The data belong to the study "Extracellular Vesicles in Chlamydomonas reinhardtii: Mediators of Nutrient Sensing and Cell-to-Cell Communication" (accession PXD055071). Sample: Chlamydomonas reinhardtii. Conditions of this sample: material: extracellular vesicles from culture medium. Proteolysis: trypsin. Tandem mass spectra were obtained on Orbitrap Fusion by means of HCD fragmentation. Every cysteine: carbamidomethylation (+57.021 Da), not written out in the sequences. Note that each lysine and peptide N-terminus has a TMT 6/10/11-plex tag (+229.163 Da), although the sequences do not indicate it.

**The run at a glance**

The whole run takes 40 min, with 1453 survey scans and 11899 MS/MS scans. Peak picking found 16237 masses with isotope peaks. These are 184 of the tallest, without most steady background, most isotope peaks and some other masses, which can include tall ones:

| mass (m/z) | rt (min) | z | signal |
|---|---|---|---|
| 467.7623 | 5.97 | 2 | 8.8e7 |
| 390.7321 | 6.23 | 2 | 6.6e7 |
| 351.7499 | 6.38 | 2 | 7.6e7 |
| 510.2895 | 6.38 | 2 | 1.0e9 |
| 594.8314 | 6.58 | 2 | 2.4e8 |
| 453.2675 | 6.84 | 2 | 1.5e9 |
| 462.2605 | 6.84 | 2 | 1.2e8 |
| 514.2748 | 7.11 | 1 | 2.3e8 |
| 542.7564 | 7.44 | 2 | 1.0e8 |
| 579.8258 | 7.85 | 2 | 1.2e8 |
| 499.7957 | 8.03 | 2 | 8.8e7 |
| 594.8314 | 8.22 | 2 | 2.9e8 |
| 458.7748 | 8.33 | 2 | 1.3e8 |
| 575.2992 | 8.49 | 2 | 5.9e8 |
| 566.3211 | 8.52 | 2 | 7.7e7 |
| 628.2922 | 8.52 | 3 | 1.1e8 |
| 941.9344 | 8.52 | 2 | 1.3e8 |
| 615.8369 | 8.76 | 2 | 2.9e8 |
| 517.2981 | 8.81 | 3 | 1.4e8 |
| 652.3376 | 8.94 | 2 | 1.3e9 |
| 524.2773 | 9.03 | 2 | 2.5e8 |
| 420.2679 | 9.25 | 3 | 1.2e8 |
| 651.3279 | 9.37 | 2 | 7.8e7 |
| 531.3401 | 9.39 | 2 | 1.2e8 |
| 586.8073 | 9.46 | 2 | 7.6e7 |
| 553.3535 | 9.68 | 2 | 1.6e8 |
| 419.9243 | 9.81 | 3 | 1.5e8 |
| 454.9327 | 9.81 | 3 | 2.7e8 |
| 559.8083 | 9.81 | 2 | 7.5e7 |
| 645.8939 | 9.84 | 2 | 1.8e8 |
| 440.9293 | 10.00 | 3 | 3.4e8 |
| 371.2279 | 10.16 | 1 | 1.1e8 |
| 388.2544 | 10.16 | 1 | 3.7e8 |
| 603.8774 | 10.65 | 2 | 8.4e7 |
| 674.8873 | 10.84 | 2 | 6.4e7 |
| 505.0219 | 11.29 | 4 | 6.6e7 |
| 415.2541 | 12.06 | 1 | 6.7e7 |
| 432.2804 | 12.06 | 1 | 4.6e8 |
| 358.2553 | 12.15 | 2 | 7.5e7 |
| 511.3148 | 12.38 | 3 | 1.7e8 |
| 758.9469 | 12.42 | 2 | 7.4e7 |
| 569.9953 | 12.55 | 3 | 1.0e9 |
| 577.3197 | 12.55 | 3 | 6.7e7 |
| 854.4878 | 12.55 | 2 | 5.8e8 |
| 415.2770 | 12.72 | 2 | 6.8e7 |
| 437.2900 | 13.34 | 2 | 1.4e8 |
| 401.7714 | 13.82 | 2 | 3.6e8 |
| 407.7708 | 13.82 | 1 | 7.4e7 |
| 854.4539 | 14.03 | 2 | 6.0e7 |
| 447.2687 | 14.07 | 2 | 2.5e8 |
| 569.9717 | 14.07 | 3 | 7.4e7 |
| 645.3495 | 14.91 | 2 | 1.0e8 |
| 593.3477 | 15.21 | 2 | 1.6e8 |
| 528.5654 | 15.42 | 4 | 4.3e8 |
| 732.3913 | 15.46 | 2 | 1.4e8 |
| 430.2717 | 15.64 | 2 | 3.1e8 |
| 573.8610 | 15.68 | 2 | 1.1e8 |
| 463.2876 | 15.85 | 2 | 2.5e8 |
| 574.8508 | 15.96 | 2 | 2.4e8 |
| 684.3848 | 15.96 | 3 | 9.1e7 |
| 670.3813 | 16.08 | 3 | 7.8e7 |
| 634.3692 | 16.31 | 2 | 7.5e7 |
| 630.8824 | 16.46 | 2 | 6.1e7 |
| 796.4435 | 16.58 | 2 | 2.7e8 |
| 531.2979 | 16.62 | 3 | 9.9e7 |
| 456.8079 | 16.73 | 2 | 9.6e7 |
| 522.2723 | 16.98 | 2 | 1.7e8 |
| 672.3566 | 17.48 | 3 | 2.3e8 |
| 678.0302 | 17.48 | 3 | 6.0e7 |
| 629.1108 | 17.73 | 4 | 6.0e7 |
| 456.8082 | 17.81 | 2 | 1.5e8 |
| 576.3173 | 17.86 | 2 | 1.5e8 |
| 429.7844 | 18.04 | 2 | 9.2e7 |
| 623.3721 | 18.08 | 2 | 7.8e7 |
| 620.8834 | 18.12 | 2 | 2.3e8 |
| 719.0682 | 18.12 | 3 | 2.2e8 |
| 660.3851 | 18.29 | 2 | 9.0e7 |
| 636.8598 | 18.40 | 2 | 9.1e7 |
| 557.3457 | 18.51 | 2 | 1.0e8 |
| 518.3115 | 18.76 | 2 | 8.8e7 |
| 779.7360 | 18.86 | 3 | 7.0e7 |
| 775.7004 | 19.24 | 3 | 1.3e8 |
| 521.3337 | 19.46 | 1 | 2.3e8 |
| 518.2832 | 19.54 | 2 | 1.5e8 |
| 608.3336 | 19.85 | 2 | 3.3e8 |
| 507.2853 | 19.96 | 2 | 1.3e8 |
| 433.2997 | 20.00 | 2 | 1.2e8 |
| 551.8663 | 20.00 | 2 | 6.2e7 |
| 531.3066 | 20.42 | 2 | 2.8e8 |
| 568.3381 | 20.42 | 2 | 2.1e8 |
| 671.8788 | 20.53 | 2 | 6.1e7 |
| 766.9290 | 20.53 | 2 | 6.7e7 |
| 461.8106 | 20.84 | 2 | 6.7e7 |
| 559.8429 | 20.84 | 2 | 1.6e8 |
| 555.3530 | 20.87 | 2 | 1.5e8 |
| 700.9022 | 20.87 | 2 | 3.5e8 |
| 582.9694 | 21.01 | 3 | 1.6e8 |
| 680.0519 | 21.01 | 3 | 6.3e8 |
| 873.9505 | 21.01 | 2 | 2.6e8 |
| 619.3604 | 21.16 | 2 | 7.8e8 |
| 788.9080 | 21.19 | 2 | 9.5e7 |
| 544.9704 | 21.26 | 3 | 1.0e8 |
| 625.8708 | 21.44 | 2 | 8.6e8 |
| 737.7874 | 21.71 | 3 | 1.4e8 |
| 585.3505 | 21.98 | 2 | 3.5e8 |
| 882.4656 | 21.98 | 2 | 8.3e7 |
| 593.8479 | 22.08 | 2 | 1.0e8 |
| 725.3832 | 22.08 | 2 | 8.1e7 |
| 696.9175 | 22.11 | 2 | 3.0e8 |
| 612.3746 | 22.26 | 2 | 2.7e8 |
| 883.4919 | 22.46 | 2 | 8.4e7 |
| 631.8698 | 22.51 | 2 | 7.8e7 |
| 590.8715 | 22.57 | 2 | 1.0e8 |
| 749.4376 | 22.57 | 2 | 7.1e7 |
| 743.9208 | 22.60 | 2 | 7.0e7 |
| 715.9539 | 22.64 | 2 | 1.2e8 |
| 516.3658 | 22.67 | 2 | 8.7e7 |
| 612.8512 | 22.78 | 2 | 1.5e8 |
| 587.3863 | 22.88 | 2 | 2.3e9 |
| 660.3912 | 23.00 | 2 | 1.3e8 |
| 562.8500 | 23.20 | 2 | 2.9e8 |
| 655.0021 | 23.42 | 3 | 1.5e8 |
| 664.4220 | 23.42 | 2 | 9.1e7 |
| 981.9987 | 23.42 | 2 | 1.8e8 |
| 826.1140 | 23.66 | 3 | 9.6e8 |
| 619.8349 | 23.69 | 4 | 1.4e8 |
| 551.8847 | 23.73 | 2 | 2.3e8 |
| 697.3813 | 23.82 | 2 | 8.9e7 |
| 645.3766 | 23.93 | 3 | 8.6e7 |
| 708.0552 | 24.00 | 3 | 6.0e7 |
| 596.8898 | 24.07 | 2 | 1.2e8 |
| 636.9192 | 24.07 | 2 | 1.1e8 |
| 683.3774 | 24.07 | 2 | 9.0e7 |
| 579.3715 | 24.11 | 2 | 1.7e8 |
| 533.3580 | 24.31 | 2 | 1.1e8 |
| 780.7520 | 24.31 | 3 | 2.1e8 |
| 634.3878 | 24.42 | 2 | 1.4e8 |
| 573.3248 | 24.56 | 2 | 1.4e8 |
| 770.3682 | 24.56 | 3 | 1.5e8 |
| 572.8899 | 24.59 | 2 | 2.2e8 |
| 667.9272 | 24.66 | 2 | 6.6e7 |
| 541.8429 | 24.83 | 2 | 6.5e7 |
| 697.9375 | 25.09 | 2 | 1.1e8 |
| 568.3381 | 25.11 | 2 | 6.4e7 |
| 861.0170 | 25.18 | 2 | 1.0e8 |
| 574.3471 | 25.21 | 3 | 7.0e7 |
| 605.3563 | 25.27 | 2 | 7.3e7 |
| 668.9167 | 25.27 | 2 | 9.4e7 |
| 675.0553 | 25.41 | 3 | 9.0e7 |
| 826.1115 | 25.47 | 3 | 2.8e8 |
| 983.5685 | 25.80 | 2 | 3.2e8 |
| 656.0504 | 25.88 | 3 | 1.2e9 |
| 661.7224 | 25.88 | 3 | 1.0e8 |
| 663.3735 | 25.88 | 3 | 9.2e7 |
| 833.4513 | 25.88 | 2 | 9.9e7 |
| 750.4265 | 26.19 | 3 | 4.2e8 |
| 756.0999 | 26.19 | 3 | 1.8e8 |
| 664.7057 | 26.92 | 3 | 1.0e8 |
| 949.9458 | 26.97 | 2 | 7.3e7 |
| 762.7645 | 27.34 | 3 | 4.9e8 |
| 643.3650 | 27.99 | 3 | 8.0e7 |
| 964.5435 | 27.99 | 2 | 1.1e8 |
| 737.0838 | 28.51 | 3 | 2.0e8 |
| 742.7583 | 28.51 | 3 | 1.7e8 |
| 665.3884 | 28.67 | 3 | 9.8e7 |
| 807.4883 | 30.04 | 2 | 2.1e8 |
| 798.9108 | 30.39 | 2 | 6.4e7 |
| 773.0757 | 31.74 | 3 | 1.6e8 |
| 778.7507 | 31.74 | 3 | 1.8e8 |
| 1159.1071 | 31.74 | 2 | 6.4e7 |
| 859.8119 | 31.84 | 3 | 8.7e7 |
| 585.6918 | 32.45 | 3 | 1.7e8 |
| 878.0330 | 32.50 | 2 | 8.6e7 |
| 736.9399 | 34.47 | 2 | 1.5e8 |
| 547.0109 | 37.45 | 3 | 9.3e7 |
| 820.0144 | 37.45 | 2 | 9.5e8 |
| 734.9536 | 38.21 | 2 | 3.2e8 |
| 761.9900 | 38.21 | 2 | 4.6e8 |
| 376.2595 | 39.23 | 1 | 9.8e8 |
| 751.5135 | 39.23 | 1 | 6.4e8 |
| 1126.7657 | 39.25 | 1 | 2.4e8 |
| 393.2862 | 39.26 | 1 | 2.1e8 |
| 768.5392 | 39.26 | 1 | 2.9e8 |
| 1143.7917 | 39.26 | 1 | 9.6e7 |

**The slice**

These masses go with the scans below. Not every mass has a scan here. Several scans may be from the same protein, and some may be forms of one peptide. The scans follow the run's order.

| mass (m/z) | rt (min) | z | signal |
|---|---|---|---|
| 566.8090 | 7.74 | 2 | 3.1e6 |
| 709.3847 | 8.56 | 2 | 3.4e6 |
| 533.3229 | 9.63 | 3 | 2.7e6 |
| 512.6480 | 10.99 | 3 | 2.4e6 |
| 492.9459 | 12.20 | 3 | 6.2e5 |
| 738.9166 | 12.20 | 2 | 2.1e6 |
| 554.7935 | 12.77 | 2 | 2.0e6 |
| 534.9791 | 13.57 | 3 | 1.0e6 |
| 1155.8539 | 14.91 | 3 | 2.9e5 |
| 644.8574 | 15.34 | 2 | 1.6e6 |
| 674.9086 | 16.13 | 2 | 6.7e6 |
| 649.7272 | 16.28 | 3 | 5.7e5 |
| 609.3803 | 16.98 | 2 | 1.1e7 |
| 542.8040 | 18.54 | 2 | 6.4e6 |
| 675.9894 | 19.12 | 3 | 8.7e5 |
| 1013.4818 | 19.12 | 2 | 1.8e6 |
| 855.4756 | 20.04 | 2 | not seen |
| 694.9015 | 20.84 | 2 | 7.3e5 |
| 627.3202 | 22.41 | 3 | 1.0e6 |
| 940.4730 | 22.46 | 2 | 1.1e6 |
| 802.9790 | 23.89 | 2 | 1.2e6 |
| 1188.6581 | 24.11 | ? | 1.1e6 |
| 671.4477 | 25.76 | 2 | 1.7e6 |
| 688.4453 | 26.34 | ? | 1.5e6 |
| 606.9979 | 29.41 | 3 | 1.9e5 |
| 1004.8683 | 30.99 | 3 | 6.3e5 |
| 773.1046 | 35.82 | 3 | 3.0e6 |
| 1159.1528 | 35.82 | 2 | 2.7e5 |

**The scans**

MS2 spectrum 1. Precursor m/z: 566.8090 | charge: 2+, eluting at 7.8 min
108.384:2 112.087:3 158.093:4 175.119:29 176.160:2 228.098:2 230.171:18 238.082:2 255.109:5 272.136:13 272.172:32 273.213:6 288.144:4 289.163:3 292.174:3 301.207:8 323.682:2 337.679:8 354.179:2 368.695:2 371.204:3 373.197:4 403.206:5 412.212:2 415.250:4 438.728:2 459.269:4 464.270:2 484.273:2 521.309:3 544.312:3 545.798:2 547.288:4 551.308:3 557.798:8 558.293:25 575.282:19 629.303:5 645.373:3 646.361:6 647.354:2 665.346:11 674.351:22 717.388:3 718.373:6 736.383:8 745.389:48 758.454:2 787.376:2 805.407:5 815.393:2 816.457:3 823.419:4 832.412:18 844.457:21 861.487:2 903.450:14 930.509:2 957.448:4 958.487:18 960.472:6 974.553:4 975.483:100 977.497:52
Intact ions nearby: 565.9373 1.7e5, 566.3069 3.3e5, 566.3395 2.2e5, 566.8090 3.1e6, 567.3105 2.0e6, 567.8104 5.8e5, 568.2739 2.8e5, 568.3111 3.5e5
Match: ANCVAVNR, near certain, 99%
Source protein: Uncharacterized protein (CHLRE_16g668700v5, A0A2K3CUE0)
Ions assigned: 112.087 -> immonium R-NH3, 158.093 -> y1-NH3, 175.119 -> y1, 230.171 -> intact tag, 272.136 -> y2-NH3, 273.213 -> a1, 289.163 -> y2, 301.207 -> b1, 371.204 -> y3-NH3, 415.250 -> b2, 459.269 -> y4, 547.288 -> a3, 558.293 -> precursor-NH3 2+, 575.282 -> b3, 674.351 -> b4, 717.388 -> a5, 718.373 -> y6, 745.389 -> b5, 816.457 -> a6, 832.412 -> y7, 844.457 -> b6

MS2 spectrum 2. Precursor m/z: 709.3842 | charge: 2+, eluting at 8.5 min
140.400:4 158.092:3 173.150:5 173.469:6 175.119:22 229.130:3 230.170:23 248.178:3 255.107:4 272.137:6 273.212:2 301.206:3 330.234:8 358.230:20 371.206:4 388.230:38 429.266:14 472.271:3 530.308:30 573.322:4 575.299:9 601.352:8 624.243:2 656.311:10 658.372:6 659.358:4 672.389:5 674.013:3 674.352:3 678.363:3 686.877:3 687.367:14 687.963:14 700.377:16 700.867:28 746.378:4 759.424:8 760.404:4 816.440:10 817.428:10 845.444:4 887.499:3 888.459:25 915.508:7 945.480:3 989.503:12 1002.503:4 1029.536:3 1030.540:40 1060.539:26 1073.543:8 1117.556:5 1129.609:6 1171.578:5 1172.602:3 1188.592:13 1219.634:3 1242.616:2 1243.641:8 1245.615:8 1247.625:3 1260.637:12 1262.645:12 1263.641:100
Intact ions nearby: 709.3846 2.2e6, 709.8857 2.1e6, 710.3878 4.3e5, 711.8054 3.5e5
Match: AGNTVTDGGAVAR, near certain, 99%
Source protein: Uncharacterized protein (CHLRE_02g087150v5, A0A2K3E125)
Ions assigned: 158.092 -> y1-NH3, 175.119 -> y1, 229.130 -> y2-NH3, 230.170 -> intact tag, 273.212 -> a1, 301.206 -> b1, 330.234 -> a2, 358.230 -> b2, 472.271 -> b3, 530.308 -> y6, 573.322 -> b4, 672.389 -> b5, 700.377 -> precursor-H2O 2+, 700.867 -> precursor-NH3 2+, 746.378 -> y8, 845.444 -> y9, 888.459 -> b7, 945.480 -> b8, 1002.503 -> b9, 1060.539 -> y11, 1073.543 -> b10, 1117.556 -> y12, 1172.602 -> b11, 1243.641 -> b12

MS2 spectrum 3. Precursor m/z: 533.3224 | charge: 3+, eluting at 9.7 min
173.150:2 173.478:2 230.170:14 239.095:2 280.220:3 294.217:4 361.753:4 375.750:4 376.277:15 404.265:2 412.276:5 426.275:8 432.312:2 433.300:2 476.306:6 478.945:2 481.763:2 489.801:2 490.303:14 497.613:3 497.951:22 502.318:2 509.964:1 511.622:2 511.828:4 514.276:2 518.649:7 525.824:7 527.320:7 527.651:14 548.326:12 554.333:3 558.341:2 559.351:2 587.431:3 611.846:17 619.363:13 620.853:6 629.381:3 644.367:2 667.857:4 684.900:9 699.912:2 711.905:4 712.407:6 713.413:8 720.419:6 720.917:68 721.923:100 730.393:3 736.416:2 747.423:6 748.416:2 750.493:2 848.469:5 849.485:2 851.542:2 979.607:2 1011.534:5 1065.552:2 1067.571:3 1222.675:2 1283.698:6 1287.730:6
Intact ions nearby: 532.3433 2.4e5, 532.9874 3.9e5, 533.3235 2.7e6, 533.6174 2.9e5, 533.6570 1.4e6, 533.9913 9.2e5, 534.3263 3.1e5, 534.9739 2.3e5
Match: KYTQAGDK, near certain, 99%
Source protein: Uncharacterized protein (CHLRE_08g362650v5, A0A2K3DGM1)
Ions assigned: 230.170 -> intact tag, 294.217 -> b1 2+, 375.750 -> b2 2+, 376.277 -> y1, 426.275 -> b3 2+, 490.303 -> b4 2+, 525.824 -> b5 2+, 527.320 -> precursor-H2O 3+, 527.651 -> precursor-NH3 3+, 548.326 -> y3, 554.333 -> b6 2+, 587.431 -> b1, 611.846 -> b7 2+, 619.363 -> y4, 730.393 -> y5-NH3, 747.423 -> y5, 750.493 -> b2, 848.469 -> y6, 851.542 -> b3, 979.607 -> b4, 1011.534 -> y7

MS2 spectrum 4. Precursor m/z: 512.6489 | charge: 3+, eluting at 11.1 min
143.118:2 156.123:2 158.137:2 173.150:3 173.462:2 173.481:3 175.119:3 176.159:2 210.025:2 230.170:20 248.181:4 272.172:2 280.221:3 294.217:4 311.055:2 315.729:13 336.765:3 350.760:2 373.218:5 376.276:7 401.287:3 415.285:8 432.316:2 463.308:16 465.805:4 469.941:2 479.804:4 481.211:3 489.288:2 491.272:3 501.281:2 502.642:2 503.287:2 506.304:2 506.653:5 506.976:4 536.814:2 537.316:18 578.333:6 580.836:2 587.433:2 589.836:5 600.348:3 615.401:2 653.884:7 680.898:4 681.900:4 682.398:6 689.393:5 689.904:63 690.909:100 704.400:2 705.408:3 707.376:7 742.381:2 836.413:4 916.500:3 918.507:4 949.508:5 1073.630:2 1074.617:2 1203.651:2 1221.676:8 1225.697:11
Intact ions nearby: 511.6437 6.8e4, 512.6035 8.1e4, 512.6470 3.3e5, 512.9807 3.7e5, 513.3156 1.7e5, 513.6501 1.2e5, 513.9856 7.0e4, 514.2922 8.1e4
Match: KLEEDSK, near certain, 99%
Source protein: Uncharacterized protein (CHLRE_08g362650v5, A0A2K3DGM1)
Ions assigned: 230.170 -> intact tag, 294.217 -> b1 2+, 350.760 -> b2 2+, 376.276 -> y1, 415.285 -> b3 2+, 463.308 -> y2, 479.804 -> b4 2+, 506.653 -> precursor-H2O 3+, 506.976 -> precursor-NH3 3+, 537.316 -> b5 2+, 578.333 -> y3, 580.836 -> b6 2+, 587.433 -> b1, 707.376 -> y4, 836.413 -> y5, 949.508 -> y6, 1073.630 -> b5

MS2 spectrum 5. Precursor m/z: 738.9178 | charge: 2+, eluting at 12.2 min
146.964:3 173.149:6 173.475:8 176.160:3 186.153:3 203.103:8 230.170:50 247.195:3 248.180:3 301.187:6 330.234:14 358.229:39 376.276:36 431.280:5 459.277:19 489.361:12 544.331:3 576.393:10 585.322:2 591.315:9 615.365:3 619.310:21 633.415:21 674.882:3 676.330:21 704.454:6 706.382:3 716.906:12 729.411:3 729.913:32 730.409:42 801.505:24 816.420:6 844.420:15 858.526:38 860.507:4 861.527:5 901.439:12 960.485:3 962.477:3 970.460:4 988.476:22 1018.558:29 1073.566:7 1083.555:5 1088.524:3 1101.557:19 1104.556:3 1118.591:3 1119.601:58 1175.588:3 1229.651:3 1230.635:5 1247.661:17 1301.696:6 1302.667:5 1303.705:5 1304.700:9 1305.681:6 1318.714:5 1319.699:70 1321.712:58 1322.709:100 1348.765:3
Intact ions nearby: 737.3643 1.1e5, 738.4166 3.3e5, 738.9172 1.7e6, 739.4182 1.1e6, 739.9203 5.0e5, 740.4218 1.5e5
Match: QTCGPAGSIK, near certain, 99%
Source protein: Peptidase C1A papain C-terminal domain-containing protein (CHLRE_17g697300v5, A0A2K3CNP0)
Ions assigned: 230.170 -> intact tag, 330.234 -> a1, 358.229 -> b1, 376.276 -> y1, 431.280 -> a2, 459.277 -> b2, 489.361 -> y2, 576.393 -> y3, 591.315 -> a3, 619.310 -> b3, 633.415 -> y4, 676.330 -> b4, 704.454 -> y5, 729.913 -> precursor-H2O 2+, 730.409 -> precursor-NH3 2+, 801.505 -> y6, 816.420 -> a6, 844.420 -> b6, 858.526 -> y7, 901.439 -> b7, 960.485 -> a8, 970.460 -> b8-H2O, 988.476 -> b8, 1018.558 -> y8, 1073.566 -> a9, 1083.555 -> b9-H2O, 1101.557 -> b9, 1119.601 -> y9

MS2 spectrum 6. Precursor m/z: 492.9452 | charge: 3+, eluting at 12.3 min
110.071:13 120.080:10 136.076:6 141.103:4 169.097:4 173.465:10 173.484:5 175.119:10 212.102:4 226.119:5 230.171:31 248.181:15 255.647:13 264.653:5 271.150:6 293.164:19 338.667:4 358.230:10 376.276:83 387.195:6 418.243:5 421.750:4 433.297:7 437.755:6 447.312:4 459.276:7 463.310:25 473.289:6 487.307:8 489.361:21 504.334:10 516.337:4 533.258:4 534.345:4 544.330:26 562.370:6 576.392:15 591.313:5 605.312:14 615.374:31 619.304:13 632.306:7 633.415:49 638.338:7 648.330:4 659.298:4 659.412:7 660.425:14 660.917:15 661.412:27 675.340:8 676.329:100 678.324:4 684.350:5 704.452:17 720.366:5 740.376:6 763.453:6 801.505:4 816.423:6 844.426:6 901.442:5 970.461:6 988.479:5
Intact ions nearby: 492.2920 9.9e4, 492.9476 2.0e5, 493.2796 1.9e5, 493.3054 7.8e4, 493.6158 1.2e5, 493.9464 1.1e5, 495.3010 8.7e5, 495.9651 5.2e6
The same neutral mass as scan 5, at another charge and at about the same time. Shared peaks include that scan's b7, b8, y1, y2, y3, y4, y5 and y6.
Match: QTCGPAGSIK, near certain, 99%
Source protein: Peptidase C1A papain C-terminal domain-containing protein (CHLRE_17g697300v5, A0A2K3CNP0)
Ions assigned: 141.103 -> PA-CO internal, 169.097 -> PA internal, 226.119 -> GPA internal, 230.171 -> intact tag, 358.230 -> b1, 376.276 -> y1, 459.276 -> b2, 489.361 -> y2, 576.392 -> y3, 591.313 -> a3, 619.304 -> b3, 633.415 -> y4, 648.330 -> a4, 659.298 -> b4-NH3, 676.329 -> b4, 704.452 -> y5, 801.505 -> y6, 816.423 -> a6, 844.426 -> b6, 901.442 -> b7, 970.461 -> b8-H2O, 988.479 -> b8

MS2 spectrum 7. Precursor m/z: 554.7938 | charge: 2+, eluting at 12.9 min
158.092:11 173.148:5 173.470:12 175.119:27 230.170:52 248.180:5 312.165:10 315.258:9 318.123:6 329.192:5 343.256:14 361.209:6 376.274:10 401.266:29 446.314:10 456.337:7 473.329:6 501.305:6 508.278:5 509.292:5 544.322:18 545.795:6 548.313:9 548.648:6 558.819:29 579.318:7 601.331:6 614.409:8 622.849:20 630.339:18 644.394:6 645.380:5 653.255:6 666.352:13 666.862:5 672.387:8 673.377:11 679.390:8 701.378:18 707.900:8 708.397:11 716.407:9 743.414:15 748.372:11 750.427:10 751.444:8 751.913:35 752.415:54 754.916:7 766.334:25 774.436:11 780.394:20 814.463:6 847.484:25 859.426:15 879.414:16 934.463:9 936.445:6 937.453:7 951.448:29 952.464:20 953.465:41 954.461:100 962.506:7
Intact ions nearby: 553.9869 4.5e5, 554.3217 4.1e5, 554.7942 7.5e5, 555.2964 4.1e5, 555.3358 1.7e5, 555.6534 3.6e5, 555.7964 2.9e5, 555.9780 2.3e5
Match: ILTGCCR, very likely, 90%
Source protein: Cationic amino acid transporter C-terminal domain-containing protein (CHLRE_07g329050v5, A0A2K3DJT0)
Ions assigned: 158.092 -> y1-NH3, 175.119 -> y1, 230.170 -> intact tag, 315.258 -> a1, 318.123 -> y2-NH3, 343.256 -> b1, 456.337 -> b2, 545.795 -> precursor-H2O 2+, 614.409 -> b4, 653.255 -> y5, 766.334 -> y6, 774.436 -> b5, 934.463 -> b6

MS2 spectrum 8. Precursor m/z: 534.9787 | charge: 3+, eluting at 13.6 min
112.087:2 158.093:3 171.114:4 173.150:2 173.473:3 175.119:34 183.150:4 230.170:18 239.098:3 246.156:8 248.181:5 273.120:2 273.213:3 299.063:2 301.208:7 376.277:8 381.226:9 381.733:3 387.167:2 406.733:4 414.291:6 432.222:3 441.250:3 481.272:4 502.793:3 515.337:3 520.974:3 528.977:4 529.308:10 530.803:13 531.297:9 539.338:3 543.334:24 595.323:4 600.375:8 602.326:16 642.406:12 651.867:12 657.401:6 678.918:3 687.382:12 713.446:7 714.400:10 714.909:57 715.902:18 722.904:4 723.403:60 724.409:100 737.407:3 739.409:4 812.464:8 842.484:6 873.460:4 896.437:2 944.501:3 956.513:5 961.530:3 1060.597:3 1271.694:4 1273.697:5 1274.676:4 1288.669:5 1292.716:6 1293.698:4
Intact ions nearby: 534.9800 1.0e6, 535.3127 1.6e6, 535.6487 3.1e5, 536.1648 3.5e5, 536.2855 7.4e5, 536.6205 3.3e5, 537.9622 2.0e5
Match: ALEVAEKNDR, near certain, 99%
Source protein: Uncharacterized protein (CHLRE_08g362650v5, A0A2K3DGM1)
Ions assigned: 112.087 -> immonium R-NH3, 158.093 -> y1-NH3, 171.114 -> VA internal, 175.119 -> y1, 230.170 -> intact tag, 273.120 -> y2-NH3, 273.213 -> a1, 301.208 -> b1, 381.226 -> y4 2+, 387.167 -> y3-NH3, 414.291 -> b2, 481.272 -> y6 2+, 515.337 -> a3, 528.977 -> precursor-H2O 3+, 529.308 -> precursor-NH3 3+, 530.803 -> y7 2+, 543.334 -> b3, 595.323 -> y8 2+, 600.375 -> b7 2+, 642.406 -> b4, 651.867 -> y9 2+, 657.401 -> b8 2+, 713.446 -> b5, 714.909 -> b9 2+, 842.484 -> b6, 873.460 -> y5-NH3, 944.501 -> y6-NH3, 961.530 -> y6, 1060.597 -> y7

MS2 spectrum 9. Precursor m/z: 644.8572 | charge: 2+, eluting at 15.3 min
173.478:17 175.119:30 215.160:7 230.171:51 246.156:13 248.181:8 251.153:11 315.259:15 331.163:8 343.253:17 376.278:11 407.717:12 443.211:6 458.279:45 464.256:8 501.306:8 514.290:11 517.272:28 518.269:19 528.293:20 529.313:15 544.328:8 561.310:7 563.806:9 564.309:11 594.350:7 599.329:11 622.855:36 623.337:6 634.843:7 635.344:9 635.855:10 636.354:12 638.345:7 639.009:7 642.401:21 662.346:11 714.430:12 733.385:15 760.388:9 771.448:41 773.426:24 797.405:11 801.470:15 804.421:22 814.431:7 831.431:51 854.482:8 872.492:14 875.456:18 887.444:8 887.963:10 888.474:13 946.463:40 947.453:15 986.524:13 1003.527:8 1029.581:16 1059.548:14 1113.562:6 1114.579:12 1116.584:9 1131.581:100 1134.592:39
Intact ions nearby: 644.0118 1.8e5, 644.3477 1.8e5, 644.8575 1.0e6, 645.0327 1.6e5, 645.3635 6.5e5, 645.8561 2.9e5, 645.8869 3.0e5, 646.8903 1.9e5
Match: IDALETNQR, near certain, 99%
Source protein: histidine kinase (CHLRE_02g074150v5, A0A2K3E007)
Ions assigned: 175.119 -> y1, 230.171 -> intact tag, 315.259 -> a1, 343.253 -> b1, 458.279 -> b2, 518.269 -> y4, 529.313 -> b3, 635.855 -> precursor-H2O 2+, 636.354 -> precursor-NH3 2+, 642.401 -> b4, 760.388 -> y6, 771.448 -> b5, 831.431 -> y7, 854.482 -> b6-H2O, 872.492 -> b6, 946.463 -> y8, 986.524 -> b7, 1114.579 -> b8
Likely interfering peptide: RDPSELQAAATSVEAR, charge 3, m/z 644.01; its peaks: 246.156 -> y2, 662.346 -> y6, 733.385 -> y7, 804.421 -> y8, 875.456 -> y9

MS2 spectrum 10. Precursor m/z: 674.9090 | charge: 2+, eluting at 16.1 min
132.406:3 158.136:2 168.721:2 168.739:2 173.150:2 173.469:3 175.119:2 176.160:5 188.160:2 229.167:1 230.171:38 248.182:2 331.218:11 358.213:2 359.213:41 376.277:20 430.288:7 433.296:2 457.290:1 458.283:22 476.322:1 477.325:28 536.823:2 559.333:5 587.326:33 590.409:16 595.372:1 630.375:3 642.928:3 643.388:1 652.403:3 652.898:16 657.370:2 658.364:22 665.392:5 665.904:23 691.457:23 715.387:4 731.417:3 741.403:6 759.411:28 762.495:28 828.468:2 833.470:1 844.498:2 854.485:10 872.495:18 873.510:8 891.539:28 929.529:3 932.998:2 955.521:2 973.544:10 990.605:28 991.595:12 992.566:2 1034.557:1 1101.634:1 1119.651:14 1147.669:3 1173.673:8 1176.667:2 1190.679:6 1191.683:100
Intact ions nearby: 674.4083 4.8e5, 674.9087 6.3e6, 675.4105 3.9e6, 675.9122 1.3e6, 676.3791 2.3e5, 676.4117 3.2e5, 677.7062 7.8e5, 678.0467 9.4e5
Match: EVEATITK, near certain, 99%
Source protein: Peroxisomal biogenesis factor 11 (CHLRE_12g540500v5, A0A2K3D6X8)
Ions assigned: 230.171 -> intact tag, 331.218 -> a1, 359.213 -> b1, 376.277 -> y1, 430.288 -> a2, 458.283 -> b2, 477.325 -> y2, 559.333 -> a3, 587.326 -> b3, 590.409 -> y3, 658.364 -> b4, 665.904 -> precursor-H2O 2+, 691.457 -> y4, 731.417 -> a5, 741.403 -> b5-H2O, 759.411 -> b5, 762.495 -> y5, 844.498 -> a6, 854.485 -> b6-H2O, 872.495 -> b6, 891.539 -> y6, 973.544 -> b7, 990.605 -> y7

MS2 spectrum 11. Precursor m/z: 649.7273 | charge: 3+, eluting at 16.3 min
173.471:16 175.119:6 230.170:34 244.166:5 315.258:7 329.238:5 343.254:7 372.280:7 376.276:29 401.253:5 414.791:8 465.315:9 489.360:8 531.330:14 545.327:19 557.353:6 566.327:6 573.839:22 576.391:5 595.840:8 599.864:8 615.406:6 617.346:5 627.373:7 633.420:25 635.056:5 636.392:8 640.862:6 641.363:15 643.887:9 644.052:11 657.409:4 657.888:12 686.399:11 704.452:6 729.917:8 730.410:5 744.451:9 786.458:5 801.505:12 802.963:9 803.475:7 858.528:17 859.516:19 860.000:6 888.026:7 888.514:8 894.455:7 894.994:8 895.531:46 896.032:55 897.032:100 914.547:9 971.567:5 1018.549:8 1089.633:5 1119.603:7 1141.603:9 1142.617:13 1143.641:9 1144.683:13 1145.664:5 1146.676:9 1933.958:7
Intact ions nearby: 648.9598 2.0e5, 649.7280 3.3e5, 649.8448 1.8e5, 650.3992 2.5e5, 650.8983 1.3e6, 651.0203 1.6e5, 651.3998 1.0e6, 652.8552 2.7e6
Against scan 5, the neutral mass is about 470.34 Da heavier. Shared peaks include that scan's y2, y3, y4, y5, y6, y7, y8 and y9. Shifted by that mass: that scan's b4 to 1146.676 (b6 here).
Match: LKQTCGPAGSIK, near certain, 99%
Source protein: Peptidase C1A papain C-terminal domain-containing protein (CHLRE_17g697300v5, A0A2K3CNP0)
Ions assigned: 230.170 -> intact tag, 315.258 -> a1, 343.254 -> b1, 376.276 -> y1, 401.253 -> y6 2+, 414.791 -> b3 2+, 465.315 -> b4 2+, 489.360 -> y2, 545.327 -> b5 2+, 573.839 -> b6 2+, 576.391 -> y3, 615.406 -> y4-H2O, 633.420 -> y4, 644.052 -> precursor-NH3 3+, 657.888 -> b8 2+, 686.399 -> b9 2+, 704.452 -> y5, 729.917 -> b10 2+, 786.458 -> b11 2+, 801.505 -> y6, 802.963 -> y11 2+, 858.528 -> y7, 1018.549 -> y8, 1119.603 -> y9, 1146.676 -> b6

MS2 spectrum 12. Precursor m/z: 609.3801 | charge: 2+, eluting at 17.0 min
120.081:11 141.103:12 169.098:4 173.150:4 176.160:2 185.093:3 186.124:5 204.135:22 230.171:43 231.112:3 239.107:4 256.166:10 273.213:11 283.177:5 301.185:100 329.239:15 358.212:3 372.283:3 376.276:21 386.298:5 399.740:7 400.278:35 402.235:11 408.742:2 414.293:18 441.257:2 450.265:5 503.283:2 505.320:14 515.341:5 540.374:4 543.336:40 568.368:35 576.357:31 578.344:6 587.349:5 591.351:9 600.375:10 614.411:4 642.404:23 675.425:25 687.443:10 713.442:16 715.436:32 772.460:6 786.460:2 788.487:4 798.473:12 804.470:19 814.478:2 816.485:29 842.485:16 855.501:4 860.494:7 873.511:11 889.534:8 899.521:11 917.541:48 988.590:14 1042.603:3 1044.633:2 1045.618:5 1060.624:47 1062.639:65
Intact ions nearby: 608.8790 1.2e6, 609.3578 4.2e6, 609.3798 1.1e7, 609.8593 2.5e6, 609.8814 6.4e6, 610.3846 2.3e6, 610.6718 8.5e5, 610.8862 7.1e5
Compared with scan 8, this peptide measures about 385.17 Da lighter. Recurring here: that scan's b2, b3, b4, b5 and b6. Moved by the same mass: scan 8's y6 to 576.357 (y3 here), y7 to 675.425 (y4 here).
Match: ALEVAEK, near certain, 99%
Source protein: Uncharacterized protein (CHLRE_08g362650v5, A0A2K3DGM1)
Ions assigned: 230.171 -> intact tag, 273.213 -> a1, 376.276 -> y1, 386.298 -> a2, 414.293 -> b2, 505.320 -> y2, 515.341 -> a3, 543.336 -> b3, 576.357 -> y3, 600.375 -> precursor-H2O 2+, 614.411 -> a4, 642.404 -> b4, 675.425 -> y4, 713.442 -> b5, 786.460 -> y5-H2O, 804.470 -> y5, 842.485 -> b6

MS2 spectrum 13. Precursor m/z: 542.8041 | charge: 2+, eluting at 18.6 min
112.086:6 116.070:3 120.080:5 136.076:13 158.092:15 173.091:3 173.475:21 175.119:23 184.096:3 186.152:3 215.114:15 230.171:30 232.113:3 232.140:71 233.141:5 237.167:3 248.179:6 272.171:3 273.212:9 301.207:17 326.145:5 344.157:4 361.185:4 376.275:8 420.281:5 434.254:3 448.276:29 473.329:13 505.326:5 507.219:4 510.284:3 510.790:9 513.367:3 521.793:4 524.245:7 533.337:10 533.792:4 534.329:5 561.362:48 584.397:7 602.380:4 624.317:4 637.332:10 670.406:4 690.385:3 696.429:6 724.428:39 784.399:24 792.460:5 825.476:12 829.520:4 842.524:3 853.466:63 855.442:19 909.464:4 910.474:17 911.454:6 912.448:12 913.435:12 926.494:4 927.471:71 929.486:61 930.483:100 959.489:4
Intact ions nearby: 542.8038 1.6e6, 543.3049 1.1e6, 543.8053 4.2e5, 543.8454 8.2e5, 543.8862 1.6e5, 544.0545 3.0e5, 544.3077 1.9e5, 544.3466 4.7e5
Match: AFLYEGR, near certain, 99%
Source protein: Peptidase C1A papain C-terminal domain-containing protein (CHLRE_17g697300v5, A0A2K3CNP0)
Ions assigned: 112.086 -> immonium R-NH3, 120.080 -> immonium F, 136.076 -> immonium Y, 158.092 -> y1-NH3, 175.119 -> y1, 215.114 -> y2-NH3, 230.171 -> intact tag, 232.140 -> y2, 273.212 -> a1, 301.207 -> b1, 344.157 -> y3-NH3, 361.185 -> y3, 420.281 -> a2, 448.276 -> b2, 507.219 -> y4-NH3, 524.245 -> y4, 561.362 -> b3, 637.332 -> y5, 696.429 -> a4, 724.428 -> b4, 784.399 -> y6, 825.476 -> a5, 853.466 -> b5

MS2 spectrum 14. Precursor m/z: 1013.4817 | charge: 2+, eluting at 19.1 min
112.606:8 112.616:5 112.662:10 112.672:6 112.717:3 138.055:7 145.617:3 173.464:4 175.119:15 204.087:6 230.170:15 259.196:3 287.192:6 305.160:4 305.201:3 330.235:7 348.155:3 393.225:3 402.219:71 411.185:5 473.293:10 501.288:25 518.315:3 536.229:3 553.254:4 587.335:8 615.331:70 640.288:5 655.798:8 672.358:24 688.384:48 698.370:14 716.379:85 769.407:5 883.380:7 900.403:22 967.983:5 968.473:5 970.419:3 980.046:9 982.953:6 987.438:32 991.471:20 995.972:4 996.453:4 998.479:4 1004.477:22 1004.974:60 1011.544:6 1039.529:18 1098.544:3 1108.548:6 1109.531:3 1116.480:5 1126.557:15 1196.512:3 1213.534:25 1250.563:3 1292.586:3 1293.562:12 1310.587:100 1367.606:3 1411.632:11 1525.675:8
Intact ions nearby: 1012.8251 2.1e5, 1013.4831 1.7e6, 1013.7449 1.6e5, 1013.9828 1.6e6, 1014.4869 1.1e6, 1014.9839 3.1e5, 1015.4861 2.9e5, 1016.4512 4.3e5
Match: GDVNTPPESPYSCAFR, near certain, 99%
Source protein: SRCR domain-containing protein (CHLRE_10g458800v5, A8I0W3)
Ions assigned: 175.119 -> y1, 230.170 -> intact tag, 259.196 -> a1, 287.192 -> b1, 305.160 -> y2-NH3, 348.155 -> SPY internal, 393.225 -> y3, 402.219 -> b2, 411.185 -> PPES internal, 473.293 -> a3, 501.288 -> b3, 536.229 -> y4-NH3, 553.254 -> y4, 587.335 -> a4, 615.331 -> b4, 640.288 -> y5, 655.798 -> y11 2+, 688.384 -> a5, 698.370 -> b5-H2O, 716.379 -> b5, 883.380 -> y7-NH3, 900.403 -> y7, 970.419 -> y8-NH3, 987.438 -> y8, 1004.477 -> precursor-H2O 2+, 1004.974 -> precursor-NH3 2+, 1039.529 -> b8, 1108.548 -> b9-H2O, 1109.531 -> b9-NH3, 1116.480 -> y9, 1126.557 -> b9, 1196.512 -> y10-NH3, 1213.534 -> y10, 1292.586 -> y11-H2O, 1293.562 -> y11-NH3, 1310.587 -> y11, 1411.632 -> y12, 1525.675 -> y13

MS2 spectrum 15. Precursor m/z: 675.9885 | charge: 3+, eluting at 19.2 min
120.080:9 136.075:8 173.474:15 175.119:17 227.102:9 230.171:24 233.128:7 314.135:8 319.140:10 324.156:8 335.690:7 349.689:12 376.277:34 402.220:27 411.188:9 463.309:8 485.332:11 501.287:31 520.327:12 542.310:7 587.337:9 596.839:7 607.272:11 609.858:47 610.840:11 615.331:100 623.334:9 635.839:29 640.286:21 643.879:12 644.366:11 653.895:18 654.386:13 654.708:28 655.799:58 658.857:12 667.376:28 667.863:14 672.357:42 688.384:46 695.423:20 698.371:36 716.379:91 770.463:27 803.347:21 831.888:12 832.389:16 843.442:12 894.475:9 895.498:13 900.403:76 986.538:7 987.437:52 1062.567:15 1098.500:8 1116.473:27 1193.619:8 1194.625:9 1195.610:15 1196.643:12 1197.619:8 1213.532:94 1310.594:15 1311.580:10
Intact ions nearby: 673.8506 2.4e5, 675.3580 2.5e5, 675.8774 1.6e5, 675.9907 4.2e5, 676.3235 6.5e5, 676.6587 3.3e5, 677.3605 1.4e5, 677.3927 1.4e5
Same neutral mass as scan 14, at another charge and at about the same time. The peaks in common include that scan's y1, y5, y7, y8, y9, y10, y11 and y11 2+.
Match: GDVNTPPESPYSCAFR, near certain, 99%
Source protein: SRCR domain-containing protein (CHLRE_10g458800v5, A8I0W3)
Ions assigned: 120.080 -> immonium F, 136.075 -> immonium Y, 175.119 -> y1, 227.102 -> PE internal, 230.171 -> intact tag, 314.135 -> PES internal, 324.156 -> PPE internal, 402.220 -> b2, 411.188 -> PPES internal, 501.287 -> b3, 587.337 -> a4, 607.272 -> y10 2+, 615.331 -> b4, 640.286 -> y5, 655.799 -> y11 2+, 688.384 -> a5, 698.371 -> b5-H2O, 716.379 -> b5, 803.347 -> y6, 900.403 -> y7, 987.437 -> y8, 1116.473 -> y9, 1213.532 -> y10, 1310.594 -> y11

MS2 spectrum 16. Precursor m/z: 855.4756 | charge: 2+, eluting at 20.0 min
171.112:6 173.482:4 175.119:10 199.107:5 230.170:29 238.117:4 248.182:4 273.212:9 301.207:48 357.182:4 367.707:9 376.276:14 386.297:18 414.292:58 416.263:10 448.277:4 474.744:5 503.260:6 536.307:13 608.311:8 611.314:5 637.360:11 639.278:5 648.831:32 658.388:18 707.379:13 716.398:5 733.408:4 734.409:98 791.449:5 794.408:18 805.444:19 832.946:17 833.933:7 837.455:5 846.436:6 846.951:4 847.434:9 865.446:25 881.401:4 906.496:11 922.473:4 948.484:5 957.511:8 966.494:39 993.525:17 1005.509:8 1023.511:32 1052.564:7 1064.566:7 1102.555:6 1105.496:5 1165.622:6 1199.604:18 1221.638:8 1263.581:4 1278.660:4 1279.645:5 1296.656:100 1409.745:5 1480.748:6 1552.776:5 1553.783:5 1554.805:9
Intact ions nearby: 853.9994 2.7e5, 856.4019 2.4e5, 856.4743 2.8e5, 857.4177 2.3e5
Match: AIPPNSQDLEAGIR, near certain, 99%
Source protein: Uncharacterized protein (CHLRE_08g362650v5, A0A2K3DGM1)
Ions assigned: 171.112 -> GI internal, 175.119 -> y1, 230.170 -> intact tag, 273.212 -> a1, 301.207 -> b1, 386.297 -> a2, 414.292 -> b2, 416.263 -> y4, 639.278 -> PPNSQD internal, 648.831 -> y12 2+, 658.388 -> y6, 1052.564 -> b8, 1102.555 -> y10, 1199.604 -> y11, 1296.656 -> y12, 1409.745 -> y13

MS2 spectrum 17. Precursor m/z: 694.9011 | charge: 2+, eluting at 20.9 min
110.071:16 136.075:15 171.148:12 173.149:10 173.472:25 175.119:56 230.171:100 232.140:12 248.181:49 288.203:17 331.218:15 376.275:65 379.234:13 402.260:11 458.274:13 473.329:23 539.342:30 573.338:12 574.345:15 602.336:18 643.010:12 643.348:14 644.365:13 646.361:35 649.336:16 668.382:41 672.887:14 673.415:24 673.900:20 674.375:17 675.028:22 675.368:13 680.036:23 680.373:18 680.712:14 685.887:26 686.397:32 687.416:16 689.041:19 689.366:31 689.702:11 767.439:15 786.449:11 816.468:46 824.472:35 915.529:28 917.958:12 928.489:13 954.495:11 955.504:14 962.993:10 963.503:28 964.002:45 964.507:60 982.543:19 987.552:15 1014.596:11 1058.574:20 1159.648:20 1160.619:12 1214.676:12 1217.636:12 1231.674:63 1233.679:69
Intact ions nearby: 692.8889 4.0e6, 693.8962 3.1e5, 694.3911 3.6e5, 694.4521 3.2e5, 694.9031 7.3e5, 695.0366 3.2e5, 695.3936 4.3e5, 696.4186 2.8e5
Match: no confident match

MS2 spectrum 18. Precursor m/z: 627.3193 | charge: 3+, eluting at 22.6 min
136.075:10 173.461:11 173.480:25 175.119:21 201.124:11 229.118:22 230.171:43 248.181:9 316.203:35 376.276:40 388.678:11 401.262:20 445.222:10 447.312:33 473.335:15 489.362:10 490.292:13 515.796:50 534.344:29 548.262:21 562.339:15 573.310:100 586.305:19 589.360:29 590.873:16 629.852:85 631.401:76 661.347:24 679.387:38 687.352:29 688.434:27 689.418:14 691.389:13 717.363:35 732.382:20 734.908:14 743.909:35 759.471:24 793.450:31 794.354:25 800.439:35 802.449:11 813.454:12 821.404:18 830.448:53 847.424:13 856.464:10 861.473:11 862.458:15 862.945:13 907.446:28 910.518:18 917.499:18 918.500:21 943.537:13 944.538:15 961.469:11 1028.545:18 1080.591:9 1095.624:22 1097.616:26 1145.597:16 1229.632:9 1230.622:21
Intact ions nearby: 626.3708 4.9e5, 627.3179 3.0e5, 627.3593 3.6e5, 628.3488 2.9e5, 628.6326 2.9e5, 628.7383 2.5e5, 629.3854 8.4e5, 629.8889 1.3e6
Match: LM[Oxidation]VVACNDAINVCR, very likely, 90%
Source protein: Uncharacterized protein (CHLRE_08g362650v5, A0A2K3DGM1)
Ions assigned: 175.119 -> y1, 230.171 -> intact tag, 490.292 -> b2, 548.262 -> y4, 589.360 -> b3, 661.347 -> y5, 688.434 -> b4, 732.382 -> y6, 759.471 -> b5, 847.424 -> y7, 961.469 -> y8

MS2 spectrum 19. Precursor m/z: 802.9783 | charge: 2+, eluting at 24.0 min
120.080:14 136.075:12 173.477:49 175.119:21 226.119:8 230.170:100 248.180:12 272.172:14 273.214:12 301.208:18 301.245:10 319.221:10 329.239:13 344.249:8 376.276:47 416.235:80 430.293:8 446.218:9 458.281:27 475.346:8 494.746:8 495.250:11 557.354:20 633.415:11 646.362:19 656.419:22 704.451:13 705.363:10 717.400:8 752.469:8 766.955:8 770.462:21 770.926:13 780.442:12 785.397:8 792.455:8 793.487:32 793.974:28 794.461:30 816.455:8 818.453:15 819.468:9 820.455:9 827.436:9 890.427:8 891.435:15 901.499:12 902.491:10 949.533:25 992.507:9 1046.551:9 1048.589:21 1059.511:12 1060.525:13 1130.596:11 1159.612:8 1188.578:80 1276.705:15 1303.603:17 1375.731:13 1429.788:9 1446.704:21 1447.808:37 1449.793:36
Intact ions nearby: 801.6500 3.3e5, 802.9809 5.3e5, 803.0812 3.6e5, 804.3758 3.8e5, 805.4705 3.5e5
Match: VEVVNMAGTVK, near certain, 99%
Source protein: Uncharacterized protein (CHLRE_08g362650v5, A0A2K3DGM1)
Ions assigned: 230.170 -> intact tag, 301.245 -> a1, 329.239 -> b1, 376.276 -> y1, 430.293 -> a2, 458.281 -> b2, 475.346 -> y2, 557.354 -> b3, 633.415 -> y4, 656.419 -> b4, 704.451 -> y5, 770.462 -> b5, 793.974 -> precursor-H2O 2+, 794.461 -> precursor-NH3 2+, 901.499 -> b6, 949.533 -> y7, 1130.596 -> b9, 1276.705 -> y10

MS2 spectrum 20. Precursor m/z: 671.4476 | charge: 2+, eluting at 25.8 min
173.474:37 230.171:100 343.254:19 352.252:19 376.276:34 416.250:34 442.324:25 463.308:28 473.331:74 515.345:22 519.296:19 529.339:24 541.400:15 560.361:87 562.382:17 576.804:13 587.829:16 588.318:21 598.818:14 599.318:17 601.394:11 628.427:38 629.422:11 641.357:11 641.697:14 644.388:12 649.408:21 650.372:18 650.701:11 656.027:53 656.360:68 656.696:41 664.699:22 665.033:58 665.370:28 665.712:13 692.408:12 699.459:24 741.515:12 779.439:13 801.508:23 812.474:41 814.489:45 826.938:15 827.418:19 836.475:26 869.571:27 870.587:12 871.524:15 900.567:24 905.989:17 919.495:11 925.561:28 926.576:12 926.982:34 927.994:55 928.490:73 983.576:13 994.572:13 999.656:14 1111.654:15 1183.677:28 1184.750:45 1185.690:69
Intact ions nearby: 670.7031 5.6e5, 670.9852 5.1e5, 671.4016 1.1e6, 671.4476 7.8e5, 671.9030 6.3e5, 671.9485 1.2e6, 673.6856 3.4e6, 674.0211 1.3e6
Match: LVVSLQPK, near certain, 99%
Source protein: Peroxisomal biogenesis factor 11 (CHLRE_12g540500v5, A0A2K3D6X8)
Ions assigned: 230.171 -> intact tag, 343.254 -> b1, 376.276 -> y1, 442.324 -> b2, 473.331 -> y2, 541.400 -> b3, 601.394 -> y3, 628.427 -> b4, 741.515 -> b5, 801.508 -> y5, 869.571 -> b6, 900.567 -> y6, 999.656 -> y7

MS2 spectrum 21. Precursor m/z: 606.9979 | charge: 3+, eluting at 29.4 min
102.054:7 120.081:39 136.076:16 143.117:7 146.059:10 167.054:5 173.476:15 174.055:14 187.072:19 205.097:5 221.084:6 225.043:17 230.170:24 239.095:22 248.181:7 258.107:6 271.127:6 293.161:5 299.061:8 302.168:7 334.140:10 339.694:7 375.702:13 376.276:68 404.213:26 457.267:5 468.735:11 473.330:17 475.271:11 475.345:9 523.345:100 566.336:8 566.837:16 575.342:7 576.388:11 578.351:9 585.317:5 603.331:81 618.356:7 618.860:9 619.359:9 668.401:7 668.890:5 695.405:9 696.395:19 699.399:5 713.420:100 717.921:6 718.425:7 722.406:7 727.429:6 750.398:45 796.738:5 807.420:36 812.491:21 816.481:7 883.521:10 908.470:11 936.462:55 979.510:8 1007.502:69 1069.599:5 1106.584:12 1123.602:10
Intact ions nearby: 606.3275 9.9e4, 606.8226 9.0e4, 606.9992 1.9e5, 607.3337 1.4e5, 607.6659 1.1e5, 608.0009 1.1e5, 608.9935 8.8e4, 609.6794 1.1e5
Match: SGTQFGEAVW[Trp->Kynurenin]FK, very likely, 90%
Source protein: a variant or close relative of Chlorophyll a-b binding protein of LHCII type I, chloroplastic (cabII-1, P14273)
Ions assigned: 102.054 -> immonium E, 120.081 -> immonium F, 187.072 -> GE internal, 205.097 -> FG internal, 230.170 -> intact tag, 258.107 -> GEA internal, 334.140 -> FGE internal, 376.276 -> y1, 475.271 -> b3, 523.345 -> y2, 585.317 -> b4-H2O, 603.331 -> b4, 695.405 -> y3-H2O, 696.395 -> y3-NH3, 713.420 -> y3, 722.406 -> a5, 750.398 -> b5, 807.420 -> b6, 812.491 -> y4, 883.521 -> y5, 908.470 -> a7, 936.462 -> b7, 979.510 -> a8, 1007.502 -> b8, 1069.599 -> y7

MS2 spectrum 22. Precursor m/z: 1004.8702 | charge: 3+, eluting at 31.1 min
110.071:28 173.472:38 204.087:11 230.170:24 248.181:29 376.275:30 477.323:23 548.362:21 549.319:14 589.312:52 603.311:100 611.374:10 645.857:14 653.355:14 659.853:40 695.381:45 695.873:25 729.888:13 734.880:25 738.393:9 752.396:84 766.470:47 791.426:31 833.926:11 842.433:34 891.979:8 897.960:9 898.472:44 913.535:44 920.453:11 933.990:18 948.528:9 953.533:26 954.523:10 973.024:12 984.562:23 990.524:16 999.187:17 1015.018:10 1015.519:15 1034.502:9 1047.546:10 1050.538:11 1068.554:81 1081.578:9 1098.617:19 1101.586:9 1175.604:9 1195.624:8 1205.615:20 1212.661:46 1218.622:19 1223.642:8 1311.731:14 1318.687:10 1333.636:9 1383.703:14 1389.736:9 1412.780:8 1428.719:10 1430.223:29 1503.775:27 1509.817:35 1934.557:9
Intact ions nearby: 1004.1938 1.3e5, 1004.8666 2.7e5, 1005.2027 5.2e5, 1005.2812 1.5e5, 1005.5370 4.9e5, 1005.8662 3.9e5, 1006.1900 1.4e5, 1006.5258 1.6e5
Match: GPVQNLDDHLANPTVNNAFAFATK, near certain, 99%
Source protein: Chlorophyll a-b binding protein of LHCII type I, chloroplastic (cabII-1, P14273)
Ions assigned: 110.071 -> immonium H, 230.170 -> intact tag, 376.275 -> y1, 477.323 -> y2, 548.362 -> y3, 603.311 -> b9 2+, 611.374 -> b4, 659.853 -> b10 2+, 695.381 -> b11 2+, 752.396 -> b12 2+, 766.470 -> y5, 842.433 -> b14-H2O 2+, 891.979 -> b15-H2O 2+, 913.535 -> y6, 953.533 -> b7, 973.024 -> y16 2+, 984.562 -> y7, 999.187 -> precursor-NH3 3+, 1015.018 -> b17 2+, 1015.519 -> b17 2+ M+1, 1050.538 -> b18 2+, 1068.554 -> b8, 1081.578 -> y8-NH3, 1098.617 -> y8, 1195.624 -> y9-NH3, 1205.615 -> b9, 1212.661 -> y9, 1311.731 -> y10, 1318.687 -> b10, 1389.736 -> b11, 1412.780 -> y11, 1503.775 -> b12, 1509.817 -> y12

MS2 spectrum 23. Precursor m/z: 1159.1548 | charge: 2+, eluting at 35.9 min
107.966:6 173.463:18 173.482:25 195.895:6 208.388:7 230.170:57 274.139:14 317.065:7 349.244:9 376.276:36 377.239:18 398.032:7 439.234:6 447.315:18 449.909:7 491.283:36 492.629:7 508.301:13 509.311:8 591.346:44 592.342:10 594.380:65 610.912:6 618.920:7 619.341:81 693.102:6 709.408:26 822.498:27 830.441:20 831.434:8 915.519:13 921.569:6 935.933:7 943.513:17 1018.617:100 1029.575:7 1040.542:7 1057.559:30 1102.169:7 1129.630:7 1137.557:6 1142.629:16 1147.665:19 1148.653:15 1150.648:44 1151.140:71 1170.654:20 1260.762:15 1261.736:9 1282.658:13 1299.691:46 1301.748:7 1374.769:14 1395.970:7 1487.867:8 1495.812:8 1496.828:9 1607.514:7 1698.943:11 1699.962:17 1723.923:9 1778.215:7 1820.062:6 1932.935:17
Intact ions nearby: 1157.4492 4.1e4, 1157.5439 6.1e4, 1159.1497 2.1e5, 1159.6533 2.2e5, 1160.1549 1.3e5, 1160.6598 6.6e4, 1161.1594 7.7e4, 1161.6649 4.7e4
Match: FNQPNLNLEPVLDFAK, near certain, 99%
Source protein: Uncharacterized protein (CHLRE_08g362650v5, A0A2K3DGM1)
Ions assigned: 230.170 -> intact tag, 349.244 -> a1, 376.276 -> y1, 377.239 -> b1, 439.234 -> PNLN internal, 447.315 -> y2, 491.283 -> b2, 591.346 -> a3, 594.380 -> y3, 619.341 -> b3, 709.408 -> y4, 822.498 -> y5, 830.441 -> b5, 921.569 -> y6, 943.513 -> b6, 1018.617 -> y7, 1029.575 -> a7, 1040.542 -> b7-NH3, 1057.559 -> b7, 1129.630 -> y8-H2O, 1147.665 -> y8, 1150.648 -> precursor-NH3 2+, 1151.140 -> precursor-NH3 2+ M+1, 1170.654 -> b8, 1260.762 -> y9, 1282.658 -> b9-NH3, 1299.691 -> b9, 1374.769 -> y10, 1487.867 -> y11, 1495.812 -> b11, 1496.828 -> b11 M+1, 1698.943 -> y13, 1723.923 -> b13

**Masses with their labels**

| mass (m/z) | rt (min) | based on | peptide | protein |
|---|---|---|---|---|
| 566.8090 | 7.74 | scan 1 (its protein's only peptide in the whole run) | ANCVAVNR | Uncharacterized protein (A0A2K3CUE0) (rests on one peptide) |
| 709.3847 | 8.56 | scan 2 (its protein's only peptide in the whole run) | AGNTVTDGGAVAR | Uncharacterized protein (A0A2K3E125) (rests on one peptide) |
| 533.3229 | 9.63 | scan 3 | KYTQAGDK | Uncharacterized protein (A0A2K3DGM1) |
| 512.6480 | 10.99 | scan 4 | KLEEDSK | Uncharacterized protein (A0A2K3DGM1) |
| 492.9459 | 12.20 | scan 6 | QTCGPAGSIK | Peptidase C1A papain C-terminal domain-containing protein (A0A2K3CNP0) |
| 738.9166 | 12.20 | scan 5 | QTCGPAGSIK | Peptidase C1A papain C-terminal domain-containing protein (A0A2K3CNP0) |
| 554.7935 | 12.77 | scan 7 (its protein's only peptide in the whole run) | ILTGCCR | Cationic amino acid transporter C-terminal domain-containing protein (A0A2K3DJT0) (rests on one peptide) |
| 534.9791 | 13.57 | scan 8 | ALEVAEKNDR | Uncharacterized protein (A0A2K3DGM1) |
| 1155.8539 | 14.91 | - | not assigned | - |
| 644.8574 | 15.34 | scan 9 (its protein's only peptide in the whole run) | IDALETNQR | histidine kinase (A0A2K3E007) (rests on one peptide) |
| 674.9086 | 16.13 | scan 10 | EVEATITK | Peroxisomal biogenesis factor 11 (A0A2K3D6X8) |
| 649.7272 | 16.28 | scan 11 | LKQTCGPAGSIK | Peptidase C1A papain C-terminal domain-containing protein (A0A2K3CNP0) |
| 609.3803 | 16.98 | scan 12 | ALEVAEK | Uncharacterized protein (A0A2K3DGM1) |
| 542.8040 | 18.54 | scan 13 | AFLYEGR | Peptidase C1A papain C-terminal domain-containing protein (A0A2K3CNP0) |
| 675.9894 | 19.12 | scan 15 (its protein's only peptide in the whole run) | GDVNTPPESPYSCAFR | SRCR domain-containing protein (A8I0W3) (rests on one peptide) |
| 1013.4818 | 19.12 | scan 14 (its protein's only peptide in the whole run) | GDVNTPPESPYSCAFR | SRCR domain-containing protein (A8I0W3) (rests on one peptide) |
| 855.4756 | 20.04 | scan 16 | AIPPNSQDLEAGIR | Uncharacterized protein (A0A2K3DGM1) |
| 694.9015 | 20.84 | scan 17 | not assigned | - |
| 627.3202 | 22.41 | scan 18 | LM[Oxidation]VVACNDAINVCR | Uncharacterized protein (A0A2K3DGM1) |
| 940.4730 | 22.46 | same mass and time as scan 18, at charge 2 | LM[Oxidation]VVACNDAINVCR | Uncharacterized protein (A0A2K3DGM1) |
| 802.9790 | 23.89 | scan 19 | VEVVNMAGTVK | Uncharacterized protein (A0A2K3DGM1) |
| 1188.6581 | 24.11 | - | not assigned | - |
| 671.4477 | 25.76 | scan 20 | LVVSLQPK | Peroxisomal biogenesis factor 11 (A0A2K3D6X8) |
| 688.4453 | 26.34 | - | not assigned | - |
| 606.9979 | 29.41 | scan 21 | SGTQFGEAVW[Trp->Kynurenin]FK | a variant or close relative of cabII-1 |
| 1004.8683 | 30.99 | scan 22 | GPVQNLDDHLANPTVNNAFAFATK | cabII-1 |
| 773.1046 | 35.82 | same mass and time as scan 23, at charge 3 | FNQPNLNLEPVLDFAK | Uncharacterized protein (A0A2K3DGM1) |
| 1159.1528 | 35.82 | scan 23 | FNQPNLNLEPVLDFAK | Uncharacterized protein (A0A2K3DGM1) |

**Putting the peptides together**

- Scans 3, 4, 8, 12, 16, 18, 19 and 23: 8 peptides of Uncharacterized protein (CHLRE_08g362650v5, A0A2K3DGM1). These scans cover residues 94-100, 326-341, 366-379, 481-491, 833-842, 1157-1164 and 1309-1322 of its 1409 residues.
- Scans 5, 6, 11 and 13: 3 peptides of Peptidase C1A papain C-terminal domain-containing protein (CHLRE_17g697300v5, A0A2K3CNP0). These scans cover residues 1378-1384 and 1445-1456 of its 2118 residues.
- Scans 10 and 20: 2 peptides of Peroxisomal biogenesis factor 11 (CHLRE_12g540500v5, A0A2K3D6X8). These scans cover residues 35-42 and 154-161 of its 237 residues.
- Scans 21 and 22: 2 peptides of Chlorophyll a-b binding protein of LHCII type I, chloroplastic (cabII-1, P14273) or of its close relatives.